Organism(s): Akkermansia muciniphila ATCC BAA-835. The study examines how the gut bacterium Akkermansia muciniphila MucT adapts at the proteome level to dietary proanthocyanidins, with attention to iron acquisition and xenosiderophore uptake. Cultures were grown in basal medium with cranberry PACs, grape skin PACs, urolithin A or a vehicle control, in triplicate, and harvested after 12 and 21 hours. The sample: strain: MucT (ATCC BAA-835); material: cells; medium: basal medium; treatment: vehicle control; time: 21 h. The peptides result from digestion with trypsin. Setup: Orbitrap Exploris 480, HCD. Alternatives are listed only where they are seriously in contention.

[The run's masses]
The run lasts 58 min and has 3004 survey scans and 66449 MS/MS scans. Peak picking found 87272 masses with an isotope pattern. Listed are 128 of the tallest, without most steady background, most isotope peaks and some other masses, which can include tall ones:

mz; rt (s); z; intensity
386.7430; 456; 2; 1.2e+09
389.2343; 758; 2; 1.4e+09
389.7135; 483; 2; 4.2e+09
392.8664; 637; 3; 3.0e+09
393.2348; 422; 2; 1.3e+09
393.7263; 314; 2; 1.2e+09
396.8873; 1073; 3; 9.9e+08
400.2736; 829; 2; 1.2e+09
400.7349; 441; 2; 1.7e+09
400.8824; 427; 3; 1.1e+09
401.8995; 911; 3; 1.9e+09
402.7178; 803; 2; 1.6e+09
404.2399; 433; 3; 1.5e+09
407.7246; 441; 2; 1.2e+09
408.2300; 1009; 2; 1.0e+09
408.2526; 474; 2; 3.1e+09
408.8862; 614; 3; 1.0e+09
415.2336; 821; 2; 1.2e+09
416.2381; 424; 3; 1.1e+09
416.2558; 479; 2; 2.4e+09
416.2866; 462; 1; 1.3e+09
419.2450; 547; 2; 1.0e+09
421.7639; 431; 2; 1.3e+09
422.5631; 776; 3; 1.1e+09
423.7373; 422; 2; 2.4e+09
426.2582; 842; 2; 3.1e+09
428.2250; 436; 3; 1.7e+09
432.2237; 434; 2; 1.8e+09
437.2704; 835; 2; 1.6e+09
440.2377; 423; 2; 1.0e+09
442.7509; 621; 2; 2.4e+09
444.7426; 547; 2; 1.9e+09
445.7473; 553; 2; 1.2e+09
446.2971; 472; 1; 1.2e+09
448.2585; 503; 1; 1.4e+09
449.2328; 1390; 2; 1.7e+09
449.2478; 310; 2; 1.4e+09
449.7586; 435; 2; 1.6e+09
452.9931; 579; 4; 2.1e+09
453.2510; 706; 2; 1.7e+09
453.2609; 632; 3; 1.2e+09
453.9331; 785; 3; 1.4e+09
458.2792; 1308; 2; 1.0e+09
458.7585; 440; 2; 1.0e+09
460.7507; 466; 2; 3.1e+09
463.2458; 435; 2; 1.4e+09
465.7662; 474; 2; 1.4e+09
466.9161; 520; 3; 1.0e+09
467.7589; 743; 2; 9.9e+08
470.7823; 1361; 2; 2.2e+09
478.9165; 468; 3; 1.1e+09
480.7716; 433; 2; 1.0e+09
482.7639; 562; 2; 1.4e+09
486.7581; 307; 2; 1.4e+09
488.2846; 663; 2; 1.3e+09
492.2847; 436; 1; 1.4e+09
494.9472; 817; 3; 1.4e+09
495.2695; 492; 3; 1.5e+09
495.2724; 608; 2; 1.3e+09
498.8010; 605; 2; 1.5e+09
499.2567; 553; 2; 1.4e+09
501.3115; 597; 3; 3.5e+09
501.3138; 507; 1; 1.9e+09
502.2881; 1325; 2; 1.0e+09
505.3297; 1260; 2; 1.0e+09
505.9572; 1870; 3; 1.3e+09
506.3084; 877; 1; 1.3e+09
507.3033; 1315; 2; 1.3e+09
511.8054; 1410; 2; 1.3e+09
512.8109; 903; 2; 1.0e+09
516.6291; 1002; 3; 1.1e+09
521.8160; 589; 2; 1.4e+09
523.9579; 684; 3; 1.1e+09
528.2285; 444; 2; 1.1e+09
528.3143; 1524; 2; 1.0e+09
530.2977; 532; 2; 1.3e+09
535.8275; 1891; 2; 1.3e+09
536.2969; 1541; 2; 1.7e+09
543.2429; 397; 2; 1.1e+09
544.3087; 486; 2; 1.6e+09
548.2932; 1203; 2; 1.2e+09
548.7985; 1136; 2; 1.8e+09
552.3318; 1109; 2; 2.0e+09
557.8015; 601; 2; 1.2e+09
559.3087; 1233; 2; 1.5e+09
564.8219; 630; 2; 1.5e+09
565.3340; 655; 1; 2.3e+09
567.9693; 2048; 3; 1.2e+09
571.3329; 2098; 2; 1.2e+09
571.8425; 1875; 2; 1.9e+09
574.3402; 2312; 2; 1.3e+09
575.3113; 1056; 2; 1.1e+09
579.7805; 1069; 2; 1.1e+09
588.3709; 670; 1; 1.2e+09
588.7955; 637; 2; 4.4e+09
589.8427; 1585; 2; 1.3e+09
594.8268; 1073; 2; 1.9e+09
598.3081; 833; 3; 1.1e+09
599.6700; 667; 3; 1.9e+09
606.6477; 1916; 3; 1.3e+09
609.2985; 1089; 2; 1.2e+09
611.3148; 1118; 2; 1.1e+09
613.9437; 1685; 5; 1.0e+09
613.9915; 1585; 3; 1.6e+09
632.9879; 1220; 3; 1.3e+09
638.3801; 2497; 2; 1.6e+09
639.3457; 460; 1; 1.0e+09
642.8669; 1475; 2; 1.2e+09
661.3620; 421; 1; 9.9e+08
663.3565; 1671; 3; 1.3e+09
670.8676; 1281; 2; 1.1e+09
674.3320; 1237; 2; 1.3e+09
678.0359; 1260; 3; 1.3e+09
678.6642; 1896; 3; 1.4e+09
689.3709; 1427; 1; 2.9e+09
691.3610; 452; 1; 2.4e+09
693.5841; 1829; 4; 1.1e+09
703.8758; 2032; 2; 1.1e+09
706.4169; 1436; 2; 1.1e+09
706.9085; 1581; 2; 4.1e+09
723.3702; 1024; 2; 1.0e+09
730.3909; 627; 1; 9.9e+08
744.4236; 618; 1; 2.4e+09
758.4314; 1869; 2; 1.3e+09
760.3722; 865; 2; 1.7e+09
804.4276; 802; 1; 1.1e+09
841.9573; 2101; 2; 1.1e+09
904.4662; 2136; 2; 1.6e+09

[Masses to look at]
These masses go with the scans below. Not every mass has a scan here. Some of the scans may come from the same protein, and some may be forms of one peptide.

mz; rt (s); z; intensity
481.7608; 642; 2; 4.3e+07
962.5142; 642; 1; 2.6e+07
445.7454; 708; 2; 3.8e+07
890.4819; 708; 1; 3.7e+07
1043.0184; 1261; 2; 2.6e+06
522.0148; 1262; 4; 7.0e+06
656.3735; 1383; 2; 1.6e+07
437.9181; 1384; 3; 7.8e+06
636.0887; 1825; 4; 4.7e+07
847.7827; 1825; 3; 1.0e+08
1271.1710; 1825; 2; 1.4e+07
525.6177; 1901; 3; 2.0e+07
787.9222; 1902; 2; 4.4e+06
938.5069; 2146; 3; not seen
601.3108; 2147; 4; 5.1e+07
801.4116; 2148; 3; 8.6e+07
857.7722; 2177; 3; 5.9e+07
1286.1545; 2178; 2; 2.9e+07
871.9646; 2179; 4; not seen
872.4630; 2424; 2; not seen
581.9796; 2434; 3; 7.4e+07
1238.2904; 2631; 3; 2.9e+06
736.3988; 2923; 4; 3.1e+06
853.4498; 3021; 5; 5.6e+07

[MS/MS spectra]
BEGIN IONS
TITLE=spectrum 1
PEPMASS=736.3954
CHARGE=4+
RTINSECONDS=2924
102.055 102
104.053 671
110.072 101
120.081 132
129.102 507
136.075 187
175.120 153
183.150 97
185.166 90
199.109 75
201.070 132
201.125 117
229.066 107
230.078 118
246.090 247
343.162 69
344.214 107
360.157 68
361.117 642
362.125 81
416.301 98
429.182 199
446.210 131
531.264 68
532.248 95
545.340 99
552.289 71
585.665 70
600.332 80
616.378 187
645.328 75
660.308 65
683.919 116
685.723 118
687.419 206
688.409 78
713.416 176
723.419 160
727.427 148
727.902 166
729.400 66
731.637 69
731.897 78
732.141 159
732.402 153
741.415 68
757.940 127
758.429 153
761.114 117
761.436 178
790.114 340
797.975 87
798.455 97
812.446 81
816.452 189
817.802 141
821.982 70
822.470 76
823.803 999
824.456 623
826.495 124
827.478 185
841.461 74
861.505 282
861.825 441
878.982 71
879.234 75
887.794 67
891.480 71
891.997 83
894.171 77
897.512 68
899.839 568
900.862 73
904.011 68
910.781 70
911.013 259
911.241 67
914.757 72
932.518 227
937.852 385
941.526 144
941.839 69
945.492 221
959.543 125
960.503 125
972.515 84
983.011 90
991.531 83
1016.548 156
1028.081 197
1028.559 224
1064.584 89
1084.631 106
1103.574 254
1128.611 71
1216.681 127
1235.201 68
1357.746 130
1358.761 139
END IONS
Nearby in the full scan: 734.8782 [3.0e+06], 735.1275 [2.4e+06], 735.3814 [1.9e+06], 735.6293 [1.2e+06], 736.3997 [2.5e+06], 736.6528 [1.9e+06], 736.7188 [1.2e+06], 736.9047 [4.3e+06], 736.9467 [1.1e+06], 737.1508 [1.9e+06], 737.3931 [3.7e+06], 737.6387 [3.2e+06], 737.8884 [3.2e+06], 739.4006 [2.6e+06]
Candidates:
1. MNDITSILHQFKKGLLSAEEAAEKIR, probability 0.90
From: NCAIR mutase (PurE)-related protein-like protein (Amuc_1594, B2ULM7)
Fragment assignments: y1 +R at 175.12, y3 +KI at 416.30, y4 +E at 545.34, y5 +A at 616.38, y6 +A at 687.42, y6++ at 344.21, y7 +E at 816.45, y8 +E at 945.49, y9 +A at 1016.55, y10 +S at 1103.57, y10++ at 552.29, y14++ at 757.94, y15++ +K at 821.98, y17++ +QF at 959.54, y18++ +H at 1028.08, y18+++ at 685.72, y19++ +L at 1084.63, y19+++ at 723.42, y20+++ +I at 761.11, y21+++ +S at 790.11, y22++ +T at 1235.20, y22+++ at 823.80, y23+++ +I at 861.51, y24+++ +D at 899.84, y25+++ +N at 937.85, b2 +MN at 246.09, b3 +D at 361.12, y7-H2O at 798.46, b2-NH3 at 229.07, prec-H2O++++ at 731.90, prec-NH3++++ at 732.14, internal SI at 201.13, internal ND at 230.08, internal NDI at 343.16, imm. E at 102.06, imm. M at 104.05, imm. H at 110.07, imm. F at 120.08

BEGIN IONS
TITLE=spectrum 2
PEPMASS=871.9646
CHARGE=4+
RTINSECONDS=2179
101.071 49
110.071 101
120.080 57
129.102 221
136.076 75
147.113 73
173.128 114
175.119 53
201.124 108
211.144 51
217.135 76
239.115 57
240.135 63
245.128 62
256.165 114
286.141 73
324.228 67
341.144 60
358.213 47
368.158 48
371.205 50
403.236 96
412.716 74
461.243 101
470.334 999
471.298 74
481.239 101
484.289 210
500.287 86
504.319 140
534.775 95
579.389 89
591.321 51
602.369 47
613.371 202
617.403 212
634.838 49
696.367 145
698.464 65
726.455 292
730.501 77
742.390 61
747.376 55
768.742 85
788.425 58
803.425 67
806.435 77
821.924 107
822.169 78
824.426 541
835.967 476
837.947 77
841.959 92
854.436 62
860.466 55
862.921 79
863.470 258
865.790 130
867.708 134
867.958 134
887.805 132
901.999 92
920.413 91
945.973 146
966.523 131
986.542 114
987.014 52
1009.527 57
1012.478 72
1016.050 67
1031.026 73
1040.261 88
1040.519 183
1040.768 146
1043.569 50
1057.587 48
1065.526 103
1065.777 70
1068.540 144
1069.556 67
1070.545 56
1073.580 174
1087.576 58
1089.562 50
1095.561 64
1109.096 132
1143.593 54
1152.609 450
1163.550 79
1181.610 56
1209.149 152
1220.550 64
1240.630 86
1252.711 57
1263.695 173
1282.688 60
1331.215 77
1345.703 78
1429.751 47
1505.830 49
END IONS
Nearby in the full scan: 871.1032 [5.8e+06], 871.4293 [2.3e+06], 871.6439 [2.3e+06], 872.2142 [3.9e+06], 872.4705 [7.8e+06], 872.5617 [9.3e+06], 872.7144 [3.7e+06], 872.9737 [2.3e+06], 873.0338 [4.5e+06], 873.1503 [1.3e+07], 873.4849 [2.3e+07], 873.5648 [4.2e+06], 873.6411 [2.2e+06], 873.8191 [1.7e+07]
Candidates:
1. RVDIPDQPFISADVEKVQTVERATSLAEGSVK, probability 0.90
From: Multifunctional fusion protein (lpxC, B2UNL5)
Fragment assignments: y1 +K at 147.11, y15++ at 788.43, y16++ +V at 837.95, y17++ +K at 902.00, y18++ +E at 966.52, y19++ +V at 1016.05, y20++ +D at 1073.58, y21++ +A at 1109.10, y22++ +S at 1152.61, y22+++ at 768.74, y23++ +I at 1209.15, y23+++ at 806.44, y24++ +F at 1282.69, y25++ +P at 1331.22, y25+++ at 887.81, b3 +RVD at 371.21, b4 +I at 484.29, b6 +PD at 696.37, b7 +Q at 824.43, b7++ at 412.72, b8++ +P at 461.24, b9 +F at 1068.54, b9++ at 534.78, b10 +I at 1181.61, b10++ at 591.32, b11++ +S at 634.84, y1-H2O at 129.10, y14-H2O at 1429.75, y22-H2O++ at 1143.59, b2-NH3++ at 120.08, prec-NH3++++ at 867.71, internal ADV at 286.14, internal PDQ at 341.14, internal PFI at 358.21, imm. Q at 101.07, prec-NH3++++ M+1 at 867.96

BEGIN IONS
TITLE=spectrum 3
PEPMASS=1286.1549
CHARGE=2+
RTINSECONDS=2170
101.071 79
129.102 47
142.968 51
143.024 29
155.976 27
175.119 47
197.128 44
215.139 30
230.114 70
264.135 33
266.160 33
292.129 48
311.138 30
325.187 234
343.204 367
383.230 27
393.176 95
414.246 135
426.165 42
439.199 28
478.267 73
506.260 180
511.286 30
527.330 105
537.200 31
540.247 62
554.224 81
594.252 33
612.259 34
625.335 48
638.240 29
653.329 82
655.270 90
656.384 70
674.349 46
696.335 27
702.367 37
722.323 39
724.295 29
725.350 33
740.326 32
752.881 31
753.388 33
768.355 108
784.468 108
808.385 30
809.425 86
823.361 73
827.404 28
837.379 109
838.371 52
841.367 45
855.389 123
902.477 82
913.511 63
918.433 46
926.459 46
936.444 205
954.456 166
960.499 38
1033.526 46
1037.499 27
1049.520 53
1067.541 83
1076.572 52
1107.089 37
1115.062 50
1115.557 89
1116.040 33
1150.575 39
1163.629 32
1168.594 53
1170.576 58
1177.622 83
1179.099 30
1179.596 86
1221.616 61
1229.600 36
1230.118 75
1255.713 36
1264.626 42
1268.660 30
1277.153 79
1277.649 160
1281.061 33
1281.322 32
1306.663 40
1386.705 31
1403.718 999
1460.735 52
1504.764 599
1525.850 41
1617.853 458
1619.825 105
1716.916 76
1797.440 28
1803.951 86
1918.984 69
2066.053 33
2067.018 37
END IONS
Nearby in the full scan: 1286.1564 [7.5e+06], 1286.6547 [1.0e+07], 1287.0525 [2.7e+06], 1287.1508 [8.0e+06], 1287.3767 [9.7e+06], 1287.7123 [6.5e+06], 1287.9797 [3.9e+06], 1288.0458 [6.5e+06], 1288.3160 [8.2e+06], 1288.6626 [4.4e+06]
Candidates:
1. ITQYFDSVITPETYEKELAPAR, probability 0.99
From: Multifunctional fusion protein (lpxC, B2UNL5)
Fragment assignments: y1 +R at 175.12, y4 +APA at 414.25, y5 +L at 527.33, y7 +KE at 784.47, y8 +E at 913.51, y9 +Y at 1076.57, y10 +T at 1177.62, y11 +E at 1306.66, y12 +P at 1403.72, y12++ at 702.37, y13 +T at 1504.76, y13++ at 752.88, y14 +I at 1617.85, y14++ at 809.43, y15 +V at 1716.92, y16 +S at 1803.95, y16++ at 902.48, y17 +D at 1918.98, y18 +F at 2066.05, y18++ at 1033.53, y21++ +TQY at 1229.60, b2 +IT at 215.14, b4 +QY at 506.26, b5 +F at 653.33, b6 +D at 768.36, b7 +S at 855.39, b8 +V at 954.46, b9 +I at 1067.54, b10 +T at 1168.59, b19++ at 1115.06, y20-NH3++ at 1170.58, b2-H2O at 197.13, b3-H2O at 325.19, b7-H2O at 837.38, b8-H2O at 936.44, b10-H2O at 1150.58, a4 at 478.27, a5 at 625.34, a8 at 926.46, prec-H2O++ at 1277.15, prec-NH3++ at 1277.65, internal TQ at 230.11, internal QY-CO at 264.14, internal QY at 292.13, internal YF at 311.14, internal TQY at 393.18, internal YFD at 426.17, internal QYF at 439.20, internal TQYF at 540.25, internal QYFD at 554.22, imm. Q at 101.07, y13++ M+1 at 753.39, b19++ M+1 at 1115.56

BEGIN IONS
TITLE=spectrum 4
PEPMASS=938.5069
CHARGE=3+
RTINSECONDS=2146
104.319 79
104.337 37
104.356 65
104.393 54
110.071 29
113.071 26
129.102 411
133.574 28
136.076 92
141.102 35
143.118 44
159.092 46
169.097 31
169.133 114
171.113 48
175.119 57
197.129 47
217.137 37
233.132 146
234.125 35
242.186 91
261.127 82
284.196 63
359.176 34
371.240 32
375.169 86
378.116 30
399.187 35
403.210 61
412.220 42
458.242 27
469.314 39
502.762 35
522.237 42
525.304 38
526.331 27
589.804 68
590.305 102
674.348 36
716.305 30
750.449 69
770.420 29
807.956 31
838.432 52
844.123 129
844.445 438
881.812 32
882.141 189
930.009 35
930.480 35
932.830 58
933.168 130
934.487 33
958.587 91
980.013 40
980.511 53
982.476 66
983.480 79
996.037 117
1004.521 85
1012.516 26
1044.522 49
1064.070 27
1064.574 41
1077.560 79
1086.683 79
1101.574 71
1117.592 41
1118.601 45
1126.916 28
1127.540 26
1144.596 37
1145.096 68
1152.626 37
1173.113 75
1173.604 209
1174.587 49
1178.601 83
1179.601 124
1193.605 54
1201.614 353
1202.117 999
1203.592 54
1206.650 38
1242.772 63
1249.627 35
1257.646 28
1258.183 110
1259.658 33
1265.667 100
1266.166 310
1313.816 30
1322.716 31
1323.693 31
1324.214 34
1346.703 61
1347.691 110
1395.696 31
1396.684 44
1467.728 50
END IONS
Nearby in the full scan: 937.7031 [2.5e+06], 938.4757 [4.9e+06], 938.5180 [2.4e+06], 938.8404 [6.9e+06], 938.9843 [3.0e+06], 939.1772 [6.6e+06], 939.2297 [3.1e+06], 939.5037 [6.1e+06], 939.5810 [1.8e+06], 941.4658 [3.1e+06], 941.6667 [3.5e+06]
Candidates:
1. GLIKGGSLENAVVIRGEELMSKEPMR, probability 0.90
From: Multifunctional fusion protein (lpxC, B2UNL5)
Fragment assignments: y1 +R at 175.12, y3 +PM at 403.21, y17++ at 980.01, y18++ +E at 1044.52, y20++ +SL at 1144.60, y21++ +G at 1173.11, y22++ +G at 1201.61, y23++ +K at 1265.67, b2 +GL at 171.11, b3 +I at 284.20, b5 +KG at 469.31, b6 +G at 526.33, a2 at 143.12, prec-NH3+++ at 932.83, prec-NH3+++ M+1 at 933.17, y17++ M+1 at 980.51, y20++ M+1 at 1145.10

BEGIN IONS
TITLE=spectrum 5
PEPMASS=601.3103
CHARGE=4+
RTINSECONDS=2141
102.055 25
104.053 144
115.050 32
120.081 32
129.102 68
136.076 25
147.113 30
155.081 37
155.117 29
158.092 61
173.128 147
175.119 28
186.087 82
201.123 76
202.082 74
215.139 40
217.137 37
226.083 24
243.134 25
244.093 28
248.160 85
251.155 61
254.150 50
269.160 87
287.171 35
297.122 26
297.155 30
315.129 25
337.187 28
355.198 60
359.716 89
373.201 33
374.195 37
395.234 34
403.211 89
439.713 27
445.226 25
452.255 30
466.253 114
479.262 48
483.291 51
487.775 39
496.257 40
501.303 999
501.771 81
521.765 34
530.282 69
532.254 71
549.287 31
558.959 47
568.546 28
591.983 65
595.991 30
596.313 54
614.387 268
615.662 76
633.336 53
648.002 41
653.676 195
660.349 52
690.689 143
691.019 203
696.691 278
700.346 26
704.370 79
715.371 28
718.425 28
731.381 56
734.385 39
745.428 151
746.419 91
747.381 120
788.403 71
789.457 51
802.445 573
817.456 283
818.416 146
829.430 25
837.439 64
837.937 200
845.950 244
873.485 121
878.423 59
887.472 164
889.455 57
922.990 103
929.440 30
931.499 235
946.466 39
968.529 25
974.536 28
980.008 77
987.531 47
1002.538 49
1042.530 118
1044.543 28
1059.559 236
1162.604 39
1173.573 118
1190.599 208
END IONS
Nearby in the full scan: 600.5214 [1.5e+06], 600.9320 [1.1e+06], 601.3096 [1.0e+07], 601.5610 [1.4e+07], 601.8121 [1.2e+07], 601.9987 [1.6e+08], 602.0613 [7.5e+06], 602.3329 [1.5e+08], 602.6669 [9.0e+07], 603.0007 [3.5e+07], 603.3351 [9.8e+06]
Against scan 4, the neutral mass is about 411.29 Da lighter. Recurring here: scan 4's y1, y3 and y17++.
Candidates:
1. GGSLENAVVIRGEELMSKEPMR, probability 0.99
From: Multifunctional fusion protein (lpxC, B2UNL5)
Fragment assignments: y1 +R at 175.12, y3 +PM at 403.21, y4 +E at 532.25, y5 +K at 660.35, y6 +S at 747.38, y6++ at 374.20, y7 +M at 878.42, y7++ at 439.71, y8++ +L at 496.26, y13++ at 788.40, y14++ +V at 837.94, y14+++ at 558.96, y15++ +V at 887.47, y15+++ at 591.98, y16++ +A at 922.99, y16+++ at 615.66, y17++ +N at 980.01, y17+++ at 653.68, y18+++ +E at 696.69, y19+++ +L at 734.39, b2 +GG at 115.05, b3 +S at 202.08, y1-NH3 at 158.09, y14-NH3++ at 829.43, b4-H2O at 297.16, internal ENA at 315.13, internal KEP-H2O at 337.19, internal KEP at 355.20, imm. E at 102.06, imm. M at 104.05
Probably co-isolated: ISFRELANAGMIPGVTK, 3+, precursor 602.00. Ions: y1 at 147.11, b2 at 201.12, y2 at 248.16, y5 at 501.30, y6 at 614.39, b5 at 633.34, y7 at 745.43, b6 at 746.42, y8 at 802.45, b7 at 817.46, y9 at 873.49, b8 at 931.50, y10 at 987.53, b9 at 1002.54, b10 at 1059.56, b11 at 1190.60

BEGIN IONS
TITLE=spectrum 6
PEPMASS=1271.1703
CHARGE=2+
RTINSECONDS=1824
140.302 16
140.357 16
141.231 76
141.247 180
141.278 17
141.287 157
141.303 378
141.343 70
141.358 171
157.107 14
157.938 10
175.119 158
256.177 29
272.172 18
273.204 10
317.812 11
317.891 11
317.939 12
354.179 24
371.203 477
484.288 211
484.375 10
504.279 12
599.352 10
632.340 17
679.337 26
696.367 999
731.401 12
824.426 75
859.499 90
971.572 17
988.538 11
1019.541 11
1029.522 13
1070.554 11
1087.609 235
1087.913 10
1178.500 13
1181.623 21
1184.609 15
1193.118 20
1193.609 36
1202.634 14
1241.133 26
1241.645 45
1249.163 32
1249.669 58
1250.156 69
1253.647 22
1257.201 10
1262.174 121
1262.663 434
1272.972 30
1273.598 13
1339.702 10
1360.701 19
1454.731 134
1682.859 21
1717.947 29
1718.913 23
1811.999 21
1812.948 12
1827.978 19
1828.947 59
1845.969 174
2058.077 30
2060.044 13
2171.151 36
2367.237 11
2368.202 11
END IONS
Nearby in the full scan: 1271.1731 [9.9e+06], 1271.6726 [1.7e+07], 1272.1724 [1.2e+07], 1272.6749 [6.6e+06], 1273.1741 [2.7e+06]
Compared with scan 2, the neutral mass is about 943.50 Da lighter. The peaks in common include scan 2's b3, b4, b6, b7 and b10.
Candidates:
1. RVDIPDQPFISADVEKVQTVER, probability 0.99
From: Multifunctional fusion protein (lpxC, B2UNL5)
Fragment assignments: y1 +R at 175.12, y4 +TVE at 504.28, y5 +Q at 632.34, y6 +V at 731.40, y7 +K at 859.50, y8 +E at 988.54, y9 +V at 1087.61, y10 +D at 1202.63, y12 +SA at 1360.70, y16 at 1845.97, y18 +PD at 2058.08, y18++ at 1029.52, y19 +I at 2171.15, y21++ +VD at 1193.12, b2 +RV at 256.18, b3 +D at 371.20, b4 +I at 484.29, b6 +PD at 696.37, b7 +Q at 824.43, b10 +PFI at 1181.62, b12 +SA at 1339.70, b13 +D at 1454.73, b15 +VE at 1682.86, b18++ +KVQ at 1019.54, b21 +TVE at 2367.24, y1-H2O at 157.11, y10-H2O at 1184.61, y16-H2O at 1827.98, y16-NH3 at 1828.95, y21-NH3 at 2368.20, b3-NH3 at 354.18, b6-NH3 at 679.34, prec-H2O++ at 1262.17, prec-NH3++ at 1262.66, y21++ M+1 at 1193.61

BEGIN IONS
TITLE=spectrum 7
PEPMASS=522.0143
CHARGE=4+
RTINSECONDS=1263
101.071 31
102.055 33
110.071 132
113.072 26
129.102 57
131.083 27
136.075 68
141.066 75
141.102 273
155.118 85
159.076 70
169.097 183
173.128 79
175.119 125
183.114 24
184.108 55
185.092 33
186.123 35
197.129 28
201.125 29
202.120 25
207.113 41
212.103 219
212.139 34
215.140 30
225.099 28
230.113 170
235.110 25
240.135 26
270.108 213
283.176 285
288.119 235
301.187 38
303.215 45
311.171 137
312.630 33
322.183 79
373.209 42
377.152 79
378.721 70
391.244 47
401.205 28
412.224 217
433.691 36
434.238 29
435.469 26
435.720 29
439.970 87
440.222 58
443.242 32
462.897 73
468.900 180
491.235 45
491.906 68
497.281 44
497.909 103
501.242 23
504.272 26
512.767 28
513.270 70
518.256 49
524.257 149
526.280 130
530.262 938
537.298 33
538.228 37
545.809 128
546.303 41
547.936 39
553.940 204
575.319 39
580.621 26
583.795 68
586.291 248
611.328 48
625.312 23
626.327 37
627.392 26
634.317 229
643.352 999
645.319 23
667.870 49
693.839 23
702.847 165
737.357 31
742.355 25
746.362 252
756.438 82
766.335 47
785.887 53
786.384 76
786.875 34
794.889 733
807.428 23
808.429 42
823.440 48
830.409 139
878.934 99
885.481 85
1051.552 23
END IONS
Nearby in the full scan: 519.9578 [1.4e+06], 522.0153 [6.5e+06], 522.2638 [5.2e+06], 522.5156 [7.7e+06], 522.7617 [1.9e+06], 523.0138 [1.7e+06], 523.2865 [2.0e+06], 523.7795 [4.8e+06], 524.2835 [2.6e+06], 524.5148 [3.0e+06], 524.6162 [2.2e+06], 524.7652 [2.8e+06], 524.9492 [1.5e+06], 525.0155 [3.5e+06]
Candidates:
1. AGTVPAPSHTDIDYSRLER, probability 0.99
From: NCAIR mutase (PurE)-related protein-like protein (Amuc_1594, B2ULM7)
Fragment assignments: y1 +R at 175.12, y6 at 823.44, y6++ at 412.22, y8 +ID at 1051.55, y8++ at 526.28, y9++ +D at 583.80, y10++ +T at 634.32, y11++ +H at 702.85, y11+++ at 468.90, y12++ +S at 746.36, y12+++ at 497.91, y13++ +P at 794.89, y13+++ at 530.26, y14++ +A at 830.41, y14+++ at 553.94, y15++ +P at 878.93, y15+++ at 586.29, b3 +AGT at 230.11, y5-NH3 at 643.35, y5-NH3++ at 322.18, y10-H2O++ at 625.31, y11-H2O++ at 693.84, y12-H2O++ at 737.36, y13-H2O++ at 785.89, b3-H2O at 212.10, b4-H2O at 311.17, a2 at 101.07, a3 at 202.12, internal GT-CO at 131.08, internal GT-H2O at 141.07, internal PA-CO at 141.10, internal GT at 159.08, internal PA at 169.10, internal TV-CO at 173.13, internal TV-H2O at 183.11, internal PS at 185.09, internal VP at 197.13, internal TV at 201.13, internal SH at 225.10, internal PSHTD at 538.23, imm. E at 102.06, imm. H at 110.07, imm. Y at 136.08, y13-H2O++ M+1 at 786.38

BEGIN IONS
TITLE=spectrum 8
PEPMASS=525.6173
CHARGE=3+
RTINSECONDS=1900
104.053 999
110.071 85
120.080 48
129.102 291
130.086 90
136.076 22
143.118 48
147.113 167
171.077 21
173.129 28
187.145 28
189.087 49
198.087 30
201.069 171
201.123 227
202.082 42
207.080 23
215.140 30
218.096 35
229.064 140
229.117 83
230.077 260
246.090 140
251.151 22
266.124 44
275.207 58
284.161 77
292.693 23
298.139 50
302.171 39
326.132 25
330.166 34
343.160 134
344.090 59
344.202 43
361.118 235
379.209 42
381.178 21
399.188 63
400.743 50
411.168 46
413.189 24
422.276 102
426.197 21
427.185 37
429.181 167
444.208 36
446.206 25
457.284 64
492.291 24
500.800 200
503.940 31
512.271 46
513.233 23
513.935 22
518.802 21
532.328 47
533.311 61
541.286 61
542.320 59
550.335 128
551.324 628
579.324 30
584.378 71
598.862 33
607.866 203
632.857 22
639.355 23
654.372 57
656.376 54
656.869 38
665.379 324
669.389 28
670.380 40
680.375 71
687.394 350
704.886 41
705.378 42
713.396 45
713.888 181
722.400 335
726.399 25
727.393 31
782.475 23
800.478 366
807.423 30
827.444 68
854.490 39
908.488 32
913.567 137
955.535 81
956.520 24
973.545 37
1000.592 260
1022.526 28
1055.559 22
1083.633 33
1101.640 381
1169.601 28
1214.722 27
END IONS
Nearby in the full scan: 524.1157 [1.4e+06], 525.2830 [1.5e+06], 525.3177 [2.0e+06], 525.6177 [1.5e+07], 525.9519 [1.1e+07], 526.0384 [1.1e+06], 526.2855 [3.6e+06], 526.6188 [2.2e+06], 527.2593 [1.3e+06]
Candidates:
1. MNDITSILHQFKK, probability 0.99
From: NCAIR mutase (PurE)-related protein-like protein (Amuc_1594, B2ULM7)
Fragment assignments: y1 +K at 147.11, y2 +K at 275.21, y3 +F at 422.28, y4 +Q at 550.34, y5 +H at 687.39, y5++ at 344.20, y6 +L at 800.48, y6++ at 400.74, y7 +I at 913.57, y7++ at 457.28, y8 +S at 1000.59, y8++ at 500.80, y9 +T at 1101.64, y9++ at 551.32, y10 +I at 1214.72, y10++ at 607.87, y11++ +D at 665.38, y12++ +N at 722.40, b2 +MN at 246.09, b3 +D at 361.12, y1-H2O at 129.10, y1-NH3 at 130.09, y4-H2O at 532.33, y4-NH3 at 533.31, y8-NH3++ at 492.29, y9-H2O at 1083.63, y9-H2O++ at 542.32, y10-H2O++ at 598.86, y11-H2O++ at 656.38, y11-NH3++ at 656.87, y12-H2O++ at 713.40, y12-NH3++ at 713.89, b2-NH3 at 229.06, b3-NH3 at 344.09, a2 at 218.10, internal TS-H2O at 171.08, internal SI-CO at 173.13, internal IT-CO at 187.15, internal TS at 189.09, internal SI at 201.12, internal ND-CO at 202.08, internal IT at 215.14, internal DI at 229.12, internal ND at 230.08, internal LH at 251.15, internal HQ at 266.12, internal ITS-H2O at 284.16, internal ITS at 302.17, internal DIT at 330.17, internal NDI at 343.16, internal LHQ at 379.21, internal NDIT at 444.21, internal HQFK at 541.29, imm. M at 104.05, imm. H at 110.07, imm. F at 120.08

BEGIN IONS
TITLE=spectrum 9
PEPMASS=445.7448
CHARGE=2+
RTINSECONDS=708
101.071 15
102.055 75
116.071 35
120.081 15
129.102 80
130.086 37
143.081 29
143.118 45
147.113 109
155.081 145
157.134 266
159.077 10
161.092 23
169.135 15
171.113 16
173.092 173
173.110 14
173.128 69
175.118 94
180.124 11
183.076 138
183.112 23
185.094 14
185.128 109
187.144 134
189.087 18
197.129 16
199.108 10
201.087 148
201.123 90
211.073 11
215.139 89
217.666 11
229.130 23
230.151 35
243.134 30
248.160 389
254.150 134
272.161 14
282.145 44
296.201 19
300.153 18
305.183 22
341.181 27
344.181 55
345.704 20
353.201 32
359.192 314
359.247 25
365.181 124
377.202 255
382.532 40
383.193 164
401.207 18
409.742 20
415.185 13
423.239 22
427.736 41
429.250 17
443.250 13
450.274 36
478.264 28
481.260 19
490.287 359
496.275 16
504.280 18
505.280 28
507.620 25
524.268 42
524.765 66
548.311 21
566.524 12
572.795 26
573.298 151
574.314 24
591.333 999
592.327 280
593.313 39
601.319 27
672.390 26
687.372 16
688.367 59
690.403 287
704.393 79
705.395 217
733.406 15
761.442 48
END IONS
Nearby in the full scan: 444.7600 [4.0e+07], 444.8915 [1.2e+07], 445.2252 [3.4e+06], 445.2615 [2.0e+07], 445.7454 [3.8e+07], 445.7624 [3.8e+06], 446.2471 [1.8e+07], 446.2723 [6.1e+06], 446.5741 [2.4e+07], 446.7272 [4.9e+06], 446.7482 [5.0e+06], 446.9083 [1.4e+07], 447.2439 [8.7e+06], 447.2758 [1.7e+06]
Candidates:
1. EAVTIETK, probability 0.99
From: Multifunctional fusion protein (lpxC, B2UNL5)
Fragment assignments: y1 +K at 147.11, y2 +T at 248.16, y3 +E at 377.20, y4 +I at 490.29, y5 +T at 591.33, y6 +V at 690.40, y6++ at 345.70, y7 +A at 761.44, b2 +EA at 201.09, b3 +V at 300.15, b4 +T at 401.21, y1-H2O at 129.10, y1-NH3 at 130.09, y2-H2O at 230.15, y3-H2O at 359.19, y5-NH3 at 574.31, y6-H2O at 672.39, b2-H2O at 183.08, b3-H2O at 282.15, b4-H2O at 383.19, b5-H2O at 496.28, a1 at 102.06, a2 at 173.09, a3 at 272.16, internal AV-CO at 143.12, internal AV at 171.11, internal VT-CO at 173.13, internal VT-H2O at 183.11, internal TI-CO at 187.14, internal TI-H2O at 197.13, internal VT at 201.12, internal TI at 215.14, internal IE at 243.13, internal TIE at 344.18, internal VTIE at 443.25

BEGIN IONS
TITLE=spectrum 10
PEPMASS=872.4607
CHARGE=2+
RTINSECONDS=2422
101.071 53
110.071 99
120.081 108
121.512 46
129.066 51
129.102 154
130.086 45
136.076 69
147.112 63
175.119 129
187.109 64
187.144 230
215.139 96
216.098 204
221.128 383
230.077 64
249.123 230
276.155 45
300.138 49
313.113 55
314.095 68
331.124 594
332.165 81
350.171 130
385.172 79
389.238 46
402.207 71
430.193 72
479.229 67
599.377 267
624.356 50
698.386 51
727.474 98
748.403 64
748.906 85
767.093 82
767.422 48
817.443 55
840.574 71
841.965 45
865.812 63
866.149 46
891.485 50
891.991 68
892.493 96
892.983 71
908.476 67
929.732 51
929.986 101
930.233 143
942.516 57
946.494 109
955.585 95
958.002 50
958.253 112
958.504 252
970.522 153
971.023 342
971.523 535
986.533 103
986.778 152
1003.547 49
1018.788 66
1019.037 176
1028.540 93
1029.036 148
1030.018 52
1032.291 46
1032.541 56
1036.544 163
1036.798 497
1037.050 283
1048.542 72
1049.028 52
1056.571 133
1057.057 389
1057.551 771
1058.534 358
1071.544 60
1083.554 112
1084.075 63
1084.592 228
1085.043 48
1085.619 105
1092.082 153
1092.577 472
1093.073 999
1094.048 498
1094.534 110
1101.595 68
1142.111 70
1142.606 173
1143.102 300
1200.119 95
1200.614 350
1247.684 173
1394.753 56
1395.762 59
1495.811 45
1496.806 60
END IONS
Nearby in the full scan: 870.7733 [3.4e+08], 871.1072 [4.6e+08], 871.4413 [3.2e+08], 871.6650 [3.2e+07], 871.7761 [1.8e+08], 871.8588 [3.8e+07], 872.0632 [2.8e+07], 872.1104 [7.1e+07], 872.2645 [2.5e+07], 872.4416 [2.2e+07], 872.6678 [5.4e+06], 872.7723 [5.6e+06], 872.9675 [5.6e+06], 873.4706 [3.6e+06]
Candidates:
1. TFTFYEDIKPLLEK, probability 0.90
From: Multifunctional fusion protein (lpxC, B2UNL5)
Fragment assignments: y1 +K at 147.11, y2 +E at 276.16, y3 +L at 389.24, y5 +PL at 599.38, y6 +K at 727.47, y8 +DI at 955.59, y10 +YE at 1247.68, y10++ at 624.36, y11 +F at 1394.75, y12 +T at 1495.81, y12++ at 748.40, b2 +TF at 249.12, b3 +T at 350.17, y1-H2O at 129.10, y1-NH3 at 130.09, b3-H2O at 332.17, b4-H2O at 479.23, a2 at 221.13, imm. F at 120.08, imm. Y at 136.08, y12++ M+1 at 748.91, y11 M+1 at 1395.76, y12 M+1 at 1496.81

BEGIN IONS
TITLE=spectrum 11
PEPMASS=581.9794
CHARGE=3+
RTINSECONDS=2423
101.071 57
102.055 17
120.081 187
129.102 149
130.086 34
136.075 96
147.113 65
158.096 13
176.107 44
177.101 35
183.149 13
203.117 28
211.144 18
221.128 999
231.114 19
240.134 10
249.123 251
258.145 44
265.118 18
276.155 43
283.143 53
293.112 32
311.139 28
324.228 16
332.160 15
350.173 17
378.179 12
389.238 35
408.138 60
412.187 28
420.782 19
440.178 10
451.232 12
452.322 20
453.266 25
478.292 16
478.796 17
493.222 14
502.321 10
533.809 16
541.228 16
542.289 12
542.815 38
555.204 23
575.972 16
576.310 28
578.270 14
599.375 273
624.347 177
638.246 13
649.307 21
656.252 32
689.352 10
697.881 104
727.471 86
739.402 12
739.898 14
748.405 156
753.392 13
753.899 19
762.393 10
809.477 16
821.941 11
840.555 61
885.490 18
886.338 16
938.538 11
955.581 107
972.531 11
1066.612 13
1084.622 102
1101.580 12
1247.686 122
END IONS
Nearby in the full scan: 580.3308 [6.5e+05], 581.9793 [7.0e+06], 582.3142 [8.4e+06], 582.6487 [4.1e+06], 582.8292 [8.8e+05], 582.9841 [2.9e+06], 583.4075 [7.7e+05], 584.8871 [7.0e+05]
The same neutral mass as scan 10, in a different charge state and at about the same time. The peaks in common include that scan's y2, y3, y5, y6, y8, y10, y10++ and y12++.
Candidates:
1. TFTFYEDIKPLLEK, probability 0.99
From: Multifunctional fusion protein (lpxC, B2UNL5)
Fragment assignments: y1 +K at 147.11, y2 +E at 276.16, y3 +L at 389.24, y4 +L at 502.32, y5 +P at 599.38, y6 +K at 727.47, y7 +I at 840.56, y7++ at 420.78, y8 +D at 955.58, y8++ at 478.29, y9 +E at 1084.62, y9++ at 542.82, y10 +Y at 1247.69, y10++ at 624.35, y11++ +F at 697.88, y12++ +T at 748.41, y13++ +F at 821.94, b2 +TF at 249.12, b3 +T at 350.17, y1-H2O at 129.10, y1-NH3 at 130.09, y2-H2O at 258.15, y9-H2O at 1066.61, y9-H2O++ at 533.81, y12-H2O++ at 739.40, y12-NH3++ at 739.90, b2-H2O at 231.11, b3-H2O at 332.16, a2 at 221.13, prec-H2O+++ at 575.97, internal PL-CO at 183.15, internal PL at 211.14, internal YE-CO at 265.12, internal FY-CO at 283.14, internal YE at 293.11, internal FY at 311.14, internal PLL at 324.23, internal YED at 408.14, internal TFY at 412.19, internal FYE at 440.18, internal IKPL at 452.32, internal TFYE at 541.23, internal FYED at 555.20, imm. E at 102.06, imm. F at 120.08, imm. Y at 136.08, y8++ M+1 at 478.80, prec-H2O+++ M+1 at 576.31

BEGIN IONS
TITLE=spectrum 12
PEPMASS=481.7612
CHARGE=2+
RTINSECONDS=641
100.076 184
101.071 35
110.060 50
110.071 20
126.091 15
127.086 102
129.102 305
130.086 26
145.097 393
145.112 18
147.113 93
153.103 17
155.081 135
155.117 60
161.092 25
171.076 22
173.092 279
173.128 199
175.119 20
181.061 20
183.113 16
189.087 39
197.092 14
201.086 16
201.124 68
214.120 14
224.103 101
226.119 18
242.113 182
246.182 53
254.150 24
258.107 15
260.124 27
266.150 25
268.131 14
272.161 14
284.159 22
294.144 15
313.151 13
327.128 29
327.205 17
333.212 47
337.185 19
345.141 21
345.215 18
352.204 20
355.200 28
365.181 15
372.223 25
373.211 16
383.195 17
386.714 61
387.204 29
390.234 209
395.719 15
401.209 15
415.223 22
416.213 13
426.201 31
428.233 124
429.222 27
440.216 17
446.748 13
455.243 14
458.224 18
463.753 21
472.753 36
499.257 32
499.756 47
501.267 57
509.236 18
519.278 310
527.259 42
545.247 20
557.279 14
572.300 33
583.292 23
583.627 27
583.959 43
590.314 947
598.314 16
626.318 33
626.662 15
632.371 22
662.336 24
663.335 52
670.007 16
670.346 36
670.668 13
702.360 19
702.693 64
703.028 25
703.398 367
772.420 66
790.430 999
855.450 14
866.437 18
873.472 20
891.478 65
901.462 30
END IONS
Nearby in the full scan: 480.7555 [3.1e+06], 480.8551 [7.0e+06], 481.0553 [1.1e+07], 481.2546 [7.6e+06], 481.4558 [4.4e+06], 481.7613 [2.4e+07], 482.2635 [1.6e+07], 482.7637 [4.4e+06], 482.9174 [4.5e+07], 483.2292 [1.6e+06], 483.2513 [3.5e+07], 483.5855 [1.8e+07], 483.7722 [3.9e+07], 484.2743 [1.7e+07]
Candidates:
1. ATSLAEGSVK, probability 0.99
From: Multifunctional fusion protein (lpxC, B2UNL5)
Fragment assignments: y1 +K at 147.11, y2 +V at 246.18, y3 +S at 333.21, y4 +G at 390.23, y5 +E at 519.28, y6 +A at 590.31, y7 +L at 703.40, y7++ at 352.20, y8 +S at 790.43, y8++ at 395.72, y9 +T at 891.48, b2 +AT at 173.09, b3 +S at 260.12, b4 +L at 373.21, y1-H2O at 129.10, y1-NH3 at 130.09, y4-H2O at 372.22, y5-H2O at 501.27, y6-H2O at 572.30, y8-H2O at 772.42, y8-H2O++ at 386.71, y8-NH3++ at 387.20, y9-H2O at 873.47, b2-H2O at 155.08, b3-H2O at 242.11, b4-H2O at 355.20, a2 at 145.10, a4 at 345.22, prec-H2O++ at 472.75, internal TS-CO at 161.09, internal TS-H2O at 171.08, internal SL-CO at 173.13, internal SL-H2O at 183.11, internal TS at 189.09, internal AE at 201.09, internal SL at 201.12, internal SLA-H2O at 254.15, internal AEG at 258.11, internal SLA at 272.16, internal AEGS at 345.14

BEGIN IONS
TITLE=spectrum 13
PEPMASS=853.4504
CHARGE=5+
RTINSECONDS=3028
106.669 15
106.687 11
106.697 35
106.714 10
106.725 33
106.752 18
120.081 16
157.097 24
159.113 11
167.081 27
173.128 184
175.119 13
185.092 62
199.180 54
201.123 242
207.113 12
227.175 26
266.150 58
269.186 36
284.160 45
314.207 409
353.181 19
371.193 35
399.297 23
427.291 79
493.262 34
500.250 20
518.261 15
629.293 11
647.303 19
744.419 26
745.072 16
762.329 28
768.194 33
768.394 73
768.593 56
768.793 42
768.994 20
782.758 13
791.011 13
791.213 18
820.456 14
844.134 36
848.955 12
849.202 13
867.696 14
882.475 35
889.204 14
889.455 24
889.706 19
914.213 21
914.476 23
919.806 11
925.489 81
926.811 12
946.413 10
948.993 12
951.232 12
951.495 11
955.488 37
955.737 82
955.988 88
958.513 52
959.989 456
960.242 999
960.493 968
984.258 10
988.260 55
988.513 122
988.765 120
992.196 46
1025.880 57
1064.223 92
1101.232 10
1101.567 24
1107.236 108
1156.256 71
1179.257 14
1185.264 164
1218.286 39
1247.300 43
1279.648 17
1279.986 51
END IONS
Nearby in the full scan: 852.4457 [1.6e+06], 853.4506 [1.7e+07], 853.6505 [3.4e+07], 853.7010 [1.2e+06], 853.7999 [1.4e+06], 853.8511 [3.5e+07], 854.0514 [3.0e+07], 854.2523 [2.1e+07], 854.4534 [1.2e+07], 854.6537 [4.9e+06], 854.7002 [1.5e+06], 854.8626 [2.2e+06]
Candidates: none found

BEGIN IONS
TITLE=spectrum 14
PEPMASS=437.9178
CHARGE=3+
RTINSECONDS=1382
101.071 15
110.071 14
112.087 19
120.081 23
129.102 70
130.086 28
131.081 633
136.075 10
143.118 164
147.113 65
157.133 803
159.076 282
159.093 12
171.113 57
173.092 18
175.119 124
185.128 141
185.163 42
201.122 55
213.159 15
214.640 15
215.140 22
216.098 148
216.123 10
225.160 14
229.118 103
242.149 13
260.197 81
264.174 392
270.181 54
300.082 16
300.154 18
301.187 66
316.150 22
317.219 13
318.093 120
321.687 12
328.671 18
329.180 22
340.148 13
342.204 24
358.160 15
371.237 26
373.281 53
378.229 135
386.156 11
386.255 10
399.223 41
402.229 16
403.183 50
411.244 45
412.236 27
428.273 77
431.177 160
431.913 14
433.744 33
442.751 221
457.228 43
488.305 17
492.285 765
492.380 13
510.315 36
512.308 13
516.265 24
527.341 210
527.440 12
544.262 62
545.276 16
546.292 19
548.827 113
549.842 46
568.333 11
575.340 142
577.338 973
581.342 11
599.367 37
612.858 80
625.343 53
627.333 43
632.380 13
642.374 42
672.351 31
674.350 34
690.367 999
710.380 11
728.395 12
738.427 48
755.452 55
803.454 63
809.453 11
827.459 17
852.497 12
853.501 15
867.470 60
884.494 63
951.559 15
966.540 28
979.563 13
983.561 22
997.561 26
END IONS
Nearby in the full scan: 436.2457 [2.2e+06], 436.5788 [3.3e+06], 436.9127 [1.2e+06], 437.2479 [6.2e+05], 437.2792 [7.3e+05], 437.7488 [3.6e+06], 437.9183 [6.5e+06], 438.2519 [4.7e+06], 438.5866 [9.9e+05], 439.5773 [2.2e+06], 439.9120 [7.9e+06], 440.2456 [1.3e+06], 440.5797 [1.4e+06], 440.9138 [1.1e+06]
Candidates:
1. SAGIVELDVPRR, probability 0.99
From: Multifunctional fusion protein (lpxC, B2UNL5)
Fragment assignments: y1 +R at 175.12, y3 +PR at 428.27, y3++ at 214.64, y4 +V at 527.34, y4++ at 264.17, y5 +D at 642.37, y5++ at 321.69, y6 +L at 755.45, y6++ at 378.23, y7 +E at 884.49, y7++ at 442.75, y8 +V at 983.56, y8++ at 492.29, y9++ +I at 548.83, y10++ +G at 577.34, y11++ +A at 612.86, b2 +SA at 159.08, b3 +G at 216.10, b4 +I at 329.18, y3-NH3 at 411.24, y4-NH3 at 510.32, y5-NH3 at 625.34, y6-NH3 at 738.43, y7-NH3 at 867.47, y7-H2O++ at 433.74, y8-NH3 at 966.54, y10-H2O++ at 568.33, a2 at 131.08, a4 at 301.19, prec-H2O+++ at 431.91, internal GI-CO at 143.12, internal GI at 171.11, internal IV-CO at 185.16, internal VE-CO at 201.12, internal IV at 213.16, internal VE at 229.12, internal AGI at 242.15, internal GIV at 270.18, internal ELD-H2O at 340.15, internal IVE at 342.20, internal ELD at 358.16, internal GIVE at 399.22, internal VELD at 457.23, imm. R-NH3 at 112.09

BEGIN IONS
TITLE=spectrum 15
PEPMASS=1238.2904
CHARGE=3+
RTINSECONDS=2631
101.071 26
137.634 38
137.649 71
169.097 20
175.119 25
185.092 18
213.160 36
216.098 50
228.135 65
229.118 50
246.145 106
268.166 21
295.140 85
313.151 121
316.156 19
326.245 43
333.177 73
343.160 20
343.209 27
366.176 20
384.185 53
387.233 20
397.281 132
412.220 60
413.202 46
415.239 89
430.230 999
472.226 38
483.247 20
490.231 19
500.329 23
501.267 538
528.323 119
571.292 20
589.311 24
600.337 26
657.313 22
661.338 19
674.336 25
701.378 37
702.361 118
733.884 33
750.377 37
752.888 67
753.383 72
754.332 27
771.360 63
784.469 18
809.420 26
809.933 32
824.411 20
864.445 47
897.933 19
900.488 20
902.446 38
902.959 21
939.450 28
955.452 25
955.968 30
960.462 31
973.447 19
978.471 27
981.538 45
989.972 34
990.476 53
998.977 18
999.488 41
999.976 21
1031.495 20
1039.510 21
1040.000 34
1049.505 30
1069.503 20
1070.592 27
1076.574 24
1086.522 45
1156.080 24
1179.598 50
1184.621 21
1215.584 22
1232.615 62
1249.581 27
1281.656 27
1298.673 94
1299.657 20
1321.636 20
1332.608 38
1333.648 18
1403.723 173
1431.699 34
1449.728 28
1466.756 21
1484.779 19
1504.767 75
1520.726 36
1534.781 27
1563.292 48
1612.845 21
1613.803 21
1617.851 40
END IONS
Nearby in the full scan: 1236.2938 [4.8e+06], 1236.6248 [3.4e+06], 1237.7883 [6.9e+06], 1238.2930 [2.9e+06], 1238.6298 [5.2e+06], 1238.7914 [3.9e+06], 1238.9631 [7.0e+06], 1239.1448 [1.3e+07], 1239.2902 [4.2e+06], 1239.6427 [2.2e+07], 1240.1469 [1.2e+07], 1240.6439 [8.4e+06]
Relative to scan 3, this peptide measures about 1141.55 Da heavier. Recurring here: that scan's y7, y9, y12, y12++, y13, y13++, y14 and y14++.
Candidates:
1. VSVTCVGPENRITQYFDSVITPETYEKELAPAR, probability 0.90
From: Multifunctional fusion protein (lpxC, B2UNL5)
Fragment assignments: y1 +R at 175.12, y3 +PA at 343.21, y7 at 784.47, y9 +YE at 1076.57, y12 +PET at 1403.72, y12++ at 702.36, y13 +T at 1504.77, y13++ at 752.89, y14 +I at 1617.85, y14++ at 809.42, b5 at 490.23, b15++ at 824.41, b17++ +FD at 955.45, b18++ +S at 998.98, b2-H2O at 169.10, b3-H2O at 268.17, b5-H2O at 472.23, b6-H2O at 571.29, b14-H2O at 1466.76, b14-H2O++ at 733.88, b18-H2O++ at 989.97, b19-H2O++ at 1039.51, b19-NH3++ at 1040.00, b27-NH3++ at 1520.73, prec-NH3+++ at 1232.62, imm. Q at 101.07, y13++ M+1 at 753.38, b18-H2O++ M+1 at 990.48

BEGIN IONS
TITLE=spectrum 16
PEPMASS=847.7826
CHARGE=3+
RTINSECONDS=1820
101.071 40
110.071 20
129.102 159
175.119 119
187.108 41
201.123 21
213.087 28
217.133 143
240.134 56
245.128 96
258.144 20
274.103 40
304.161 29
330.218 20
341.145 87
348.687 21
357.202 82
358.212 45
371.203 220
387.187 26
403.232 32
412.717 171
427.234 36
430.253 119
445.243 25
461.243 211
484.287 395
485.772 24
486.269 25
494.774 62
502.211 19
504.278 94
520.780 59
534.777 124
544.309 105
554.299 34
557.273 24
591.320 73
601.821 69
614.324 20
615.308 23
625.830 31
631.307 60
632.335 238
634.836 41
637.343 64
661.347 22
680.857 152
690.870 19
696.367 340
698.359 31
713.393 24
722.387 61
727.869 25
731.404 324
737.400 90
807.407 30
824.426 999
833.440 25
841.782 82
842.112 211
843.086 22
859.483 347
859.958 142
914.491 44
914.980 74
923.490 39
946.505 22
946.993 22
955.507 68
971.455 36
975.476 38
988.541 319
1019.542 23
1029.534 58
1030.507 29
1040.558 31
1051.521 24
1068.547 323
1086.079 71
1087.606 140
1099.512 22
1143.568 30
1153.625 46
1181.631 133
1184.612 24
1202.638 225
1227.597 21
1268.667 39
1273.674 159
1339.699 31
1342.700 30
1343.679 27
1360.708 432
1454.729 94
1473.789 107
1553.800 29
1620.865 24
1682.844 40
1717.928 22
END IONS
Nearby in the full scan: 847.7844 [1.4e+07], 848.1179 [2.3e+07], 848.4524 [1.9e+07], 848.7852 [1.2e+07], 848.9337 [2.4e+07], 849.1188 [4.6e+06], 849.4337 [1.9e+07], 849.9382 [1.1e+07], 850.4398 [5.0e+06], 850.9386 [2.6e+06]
Same neutral mass as scan 6, at another charge and at about the same time. Recurring here: that scan's y4, y5, y6, y8, y9, y10, y12 and y18++.
Candidates:
1. RVDIPDQPFISADVEKVQTVER, probability 0.99
From: Multifunctional fusion protein (lpxC, B2UNL5)
Fragment assignments: y1 +R at 175.12, y2 +E at 304.16, y3 +V at 403.23, y4 +T at 504.28, y5 +Q at 632.34, y6 +V at 731.40, y7++ +K at 430.25, y8 +E at 988.54, y8++ at 494.77, y9 +V at 1087.61, y9++ at 544.31, y10 +D at 1202.64, y10++ at 601.82, y11 +A at 1273.67, y11++ at 637.34, y12 +S at 1360.71, y12++ at 680.86, y13 +I at 1473.79, y13++ at 737.40, y14 +F at 1620.87, y16++ +QP at 923.49, y18++ +PD at 1029.53, y19++ +I at 1086.08, b3 +RVD at 371.20, b4 +I at 484.29, b6 +PD at 696.37, b6++ at 348.69, b7 +Q at 824.43, b7++ at 412.72, b8++ +P at 461.24, b9 +F at 1068.55, b9++ at 534.78, b10 +I at 1181.63, b10++ at 591.32, b11 +S at 1268.67, b11++ at 634.84, b12 +A at 1339.70, b13 +D at 1454.73, b13++ at 727.87, b14 +V at 1553.80, b15 +E at 1682.84, b17++ +KV at 955.51, b18++ +Q at 1019.54, y4-H2O at 486.27, y5-H2O at 614.32, y5-NH3 at 615.31, y6-H2O at 713.39, y6-H2O++ at 357.20, y8-H2O++ at 485.77, y12-H2O at 1342.70, y12-NH3 at 1343.68, y16-H2O++ at 914.49, y16-NH3++ at 914.98, b7-NH3 at 807.41, b9-NH3 at 1051.52, b11-H2O++ at 625.83, b12-H2O++ at 661.35, b17-H2O++ at 946.51, b17-NH3++ at 946.99, a9 at 1040.56, prec-H2O+++ at 841.78, prec-NH3+++ at 842.11, internal IS at 201.12, internal PD at 213.09, internal PF-CO at 217.13, internal EK-H2O at 240.13, internal PF at 245.13, internal EK at 258.14, internal SAD at 274.10, internal PDQ at 341.15, internal PFI at 358.21, internal ISAD at 387.19, internal PFIS at 445.24, internal PFISAD at 631.31, imm. Q at 101.07

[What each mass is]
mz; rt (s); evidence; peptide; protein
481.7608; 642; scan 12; ATSLAEGSVK; lpxC
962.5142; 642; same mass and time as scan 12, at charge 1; ATSLAEGSVK; lpxC
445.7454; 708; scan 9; EAVTIETK; lpxC
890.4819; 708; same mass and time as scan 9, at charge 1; EAVTIETK; lpxC
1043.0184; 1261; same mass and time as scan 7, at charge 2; AGTVPAPSHTDIDYSRLER; NCAIR mutase (PurE)-related protein-like protein (B2ULM7)
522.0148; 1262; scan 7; AGTVPAPSHTDIDYSRLER; NCAIR mutase (PurE)-related protein-like protein (B2ULM7)
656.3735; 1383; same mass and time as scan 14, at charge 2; SAGIVELDVPRR; lpxC
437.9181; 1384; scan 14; SAGIVELDVPRR; lpxC
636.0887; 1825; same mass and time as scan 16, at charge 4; RVDIPDQPFISADVEKVQTVER; lpxC
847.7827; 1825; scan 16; RVDIPDQPFISADVEKVQTVER; lpxC
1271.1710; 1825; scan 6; RVDIPDQPFISADVEKVQTVER; lpxC
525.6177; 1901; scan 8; MNDITSILHQFKK; NCAIR mutase (PurE)-related protein-like protein (B2ULM7)
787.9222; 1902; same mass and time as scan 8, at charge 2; MNDITSILHQFKK; NCAIR mutase (PurE)-related protein-like protein (B2ULM7)
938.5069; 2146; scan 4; GLIKGGSLENAVVIRGEELMSKEPMR; lpxC
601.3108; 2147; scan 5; GGSLENAVVIRGEELMSKEPMR; lpxC
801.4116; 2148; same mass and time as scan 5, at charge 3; GGSLENAVVIRGEELMSKEPMR; lpxC
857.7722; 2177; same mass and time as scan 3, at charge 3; ITQYFDSVITPETYEKELAPAR; lpxC
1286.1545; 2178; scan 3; ITQYFDSVITPETYEKELAPAR; lpxC
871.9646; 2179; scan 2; RVDIPDQPFISADVEKVQTVERATSLAEGSVK; lpxC
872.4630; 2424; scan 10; TFTFYEDIKPLLEK; lpxC
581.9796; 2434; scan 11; TFTFYEDIKPLLEK; lpxC
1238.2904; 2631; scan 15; VSVTCVGPENRITQYFDSVITPETYEKELAPAR; lpxC
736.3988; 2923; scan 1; MNDITSILHQFKKGLLSAEEAAEKIR; NCAIR mutase (PurE)-related protein-like protein (B2ULM7)
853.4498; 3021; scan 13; unassigned; -

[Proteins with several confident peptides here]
- Scans 1, 7 and 8: 3 peptides of NCAIR mutase (PurE)-related protein-like protein (Amuc_1594, B2ULM7). These scans cover residues 1-45 of its 251 residues.
- Scans 2, 3, 4, 5, 6, 9, 10, 11, 12, 14, 15 and 16: 10 peptides of Multifunctional fusion protein (lpxC, B2UNL5). These scans cover residues 43-74, 118-129, 135-142 and 157-229 of its 438 residues.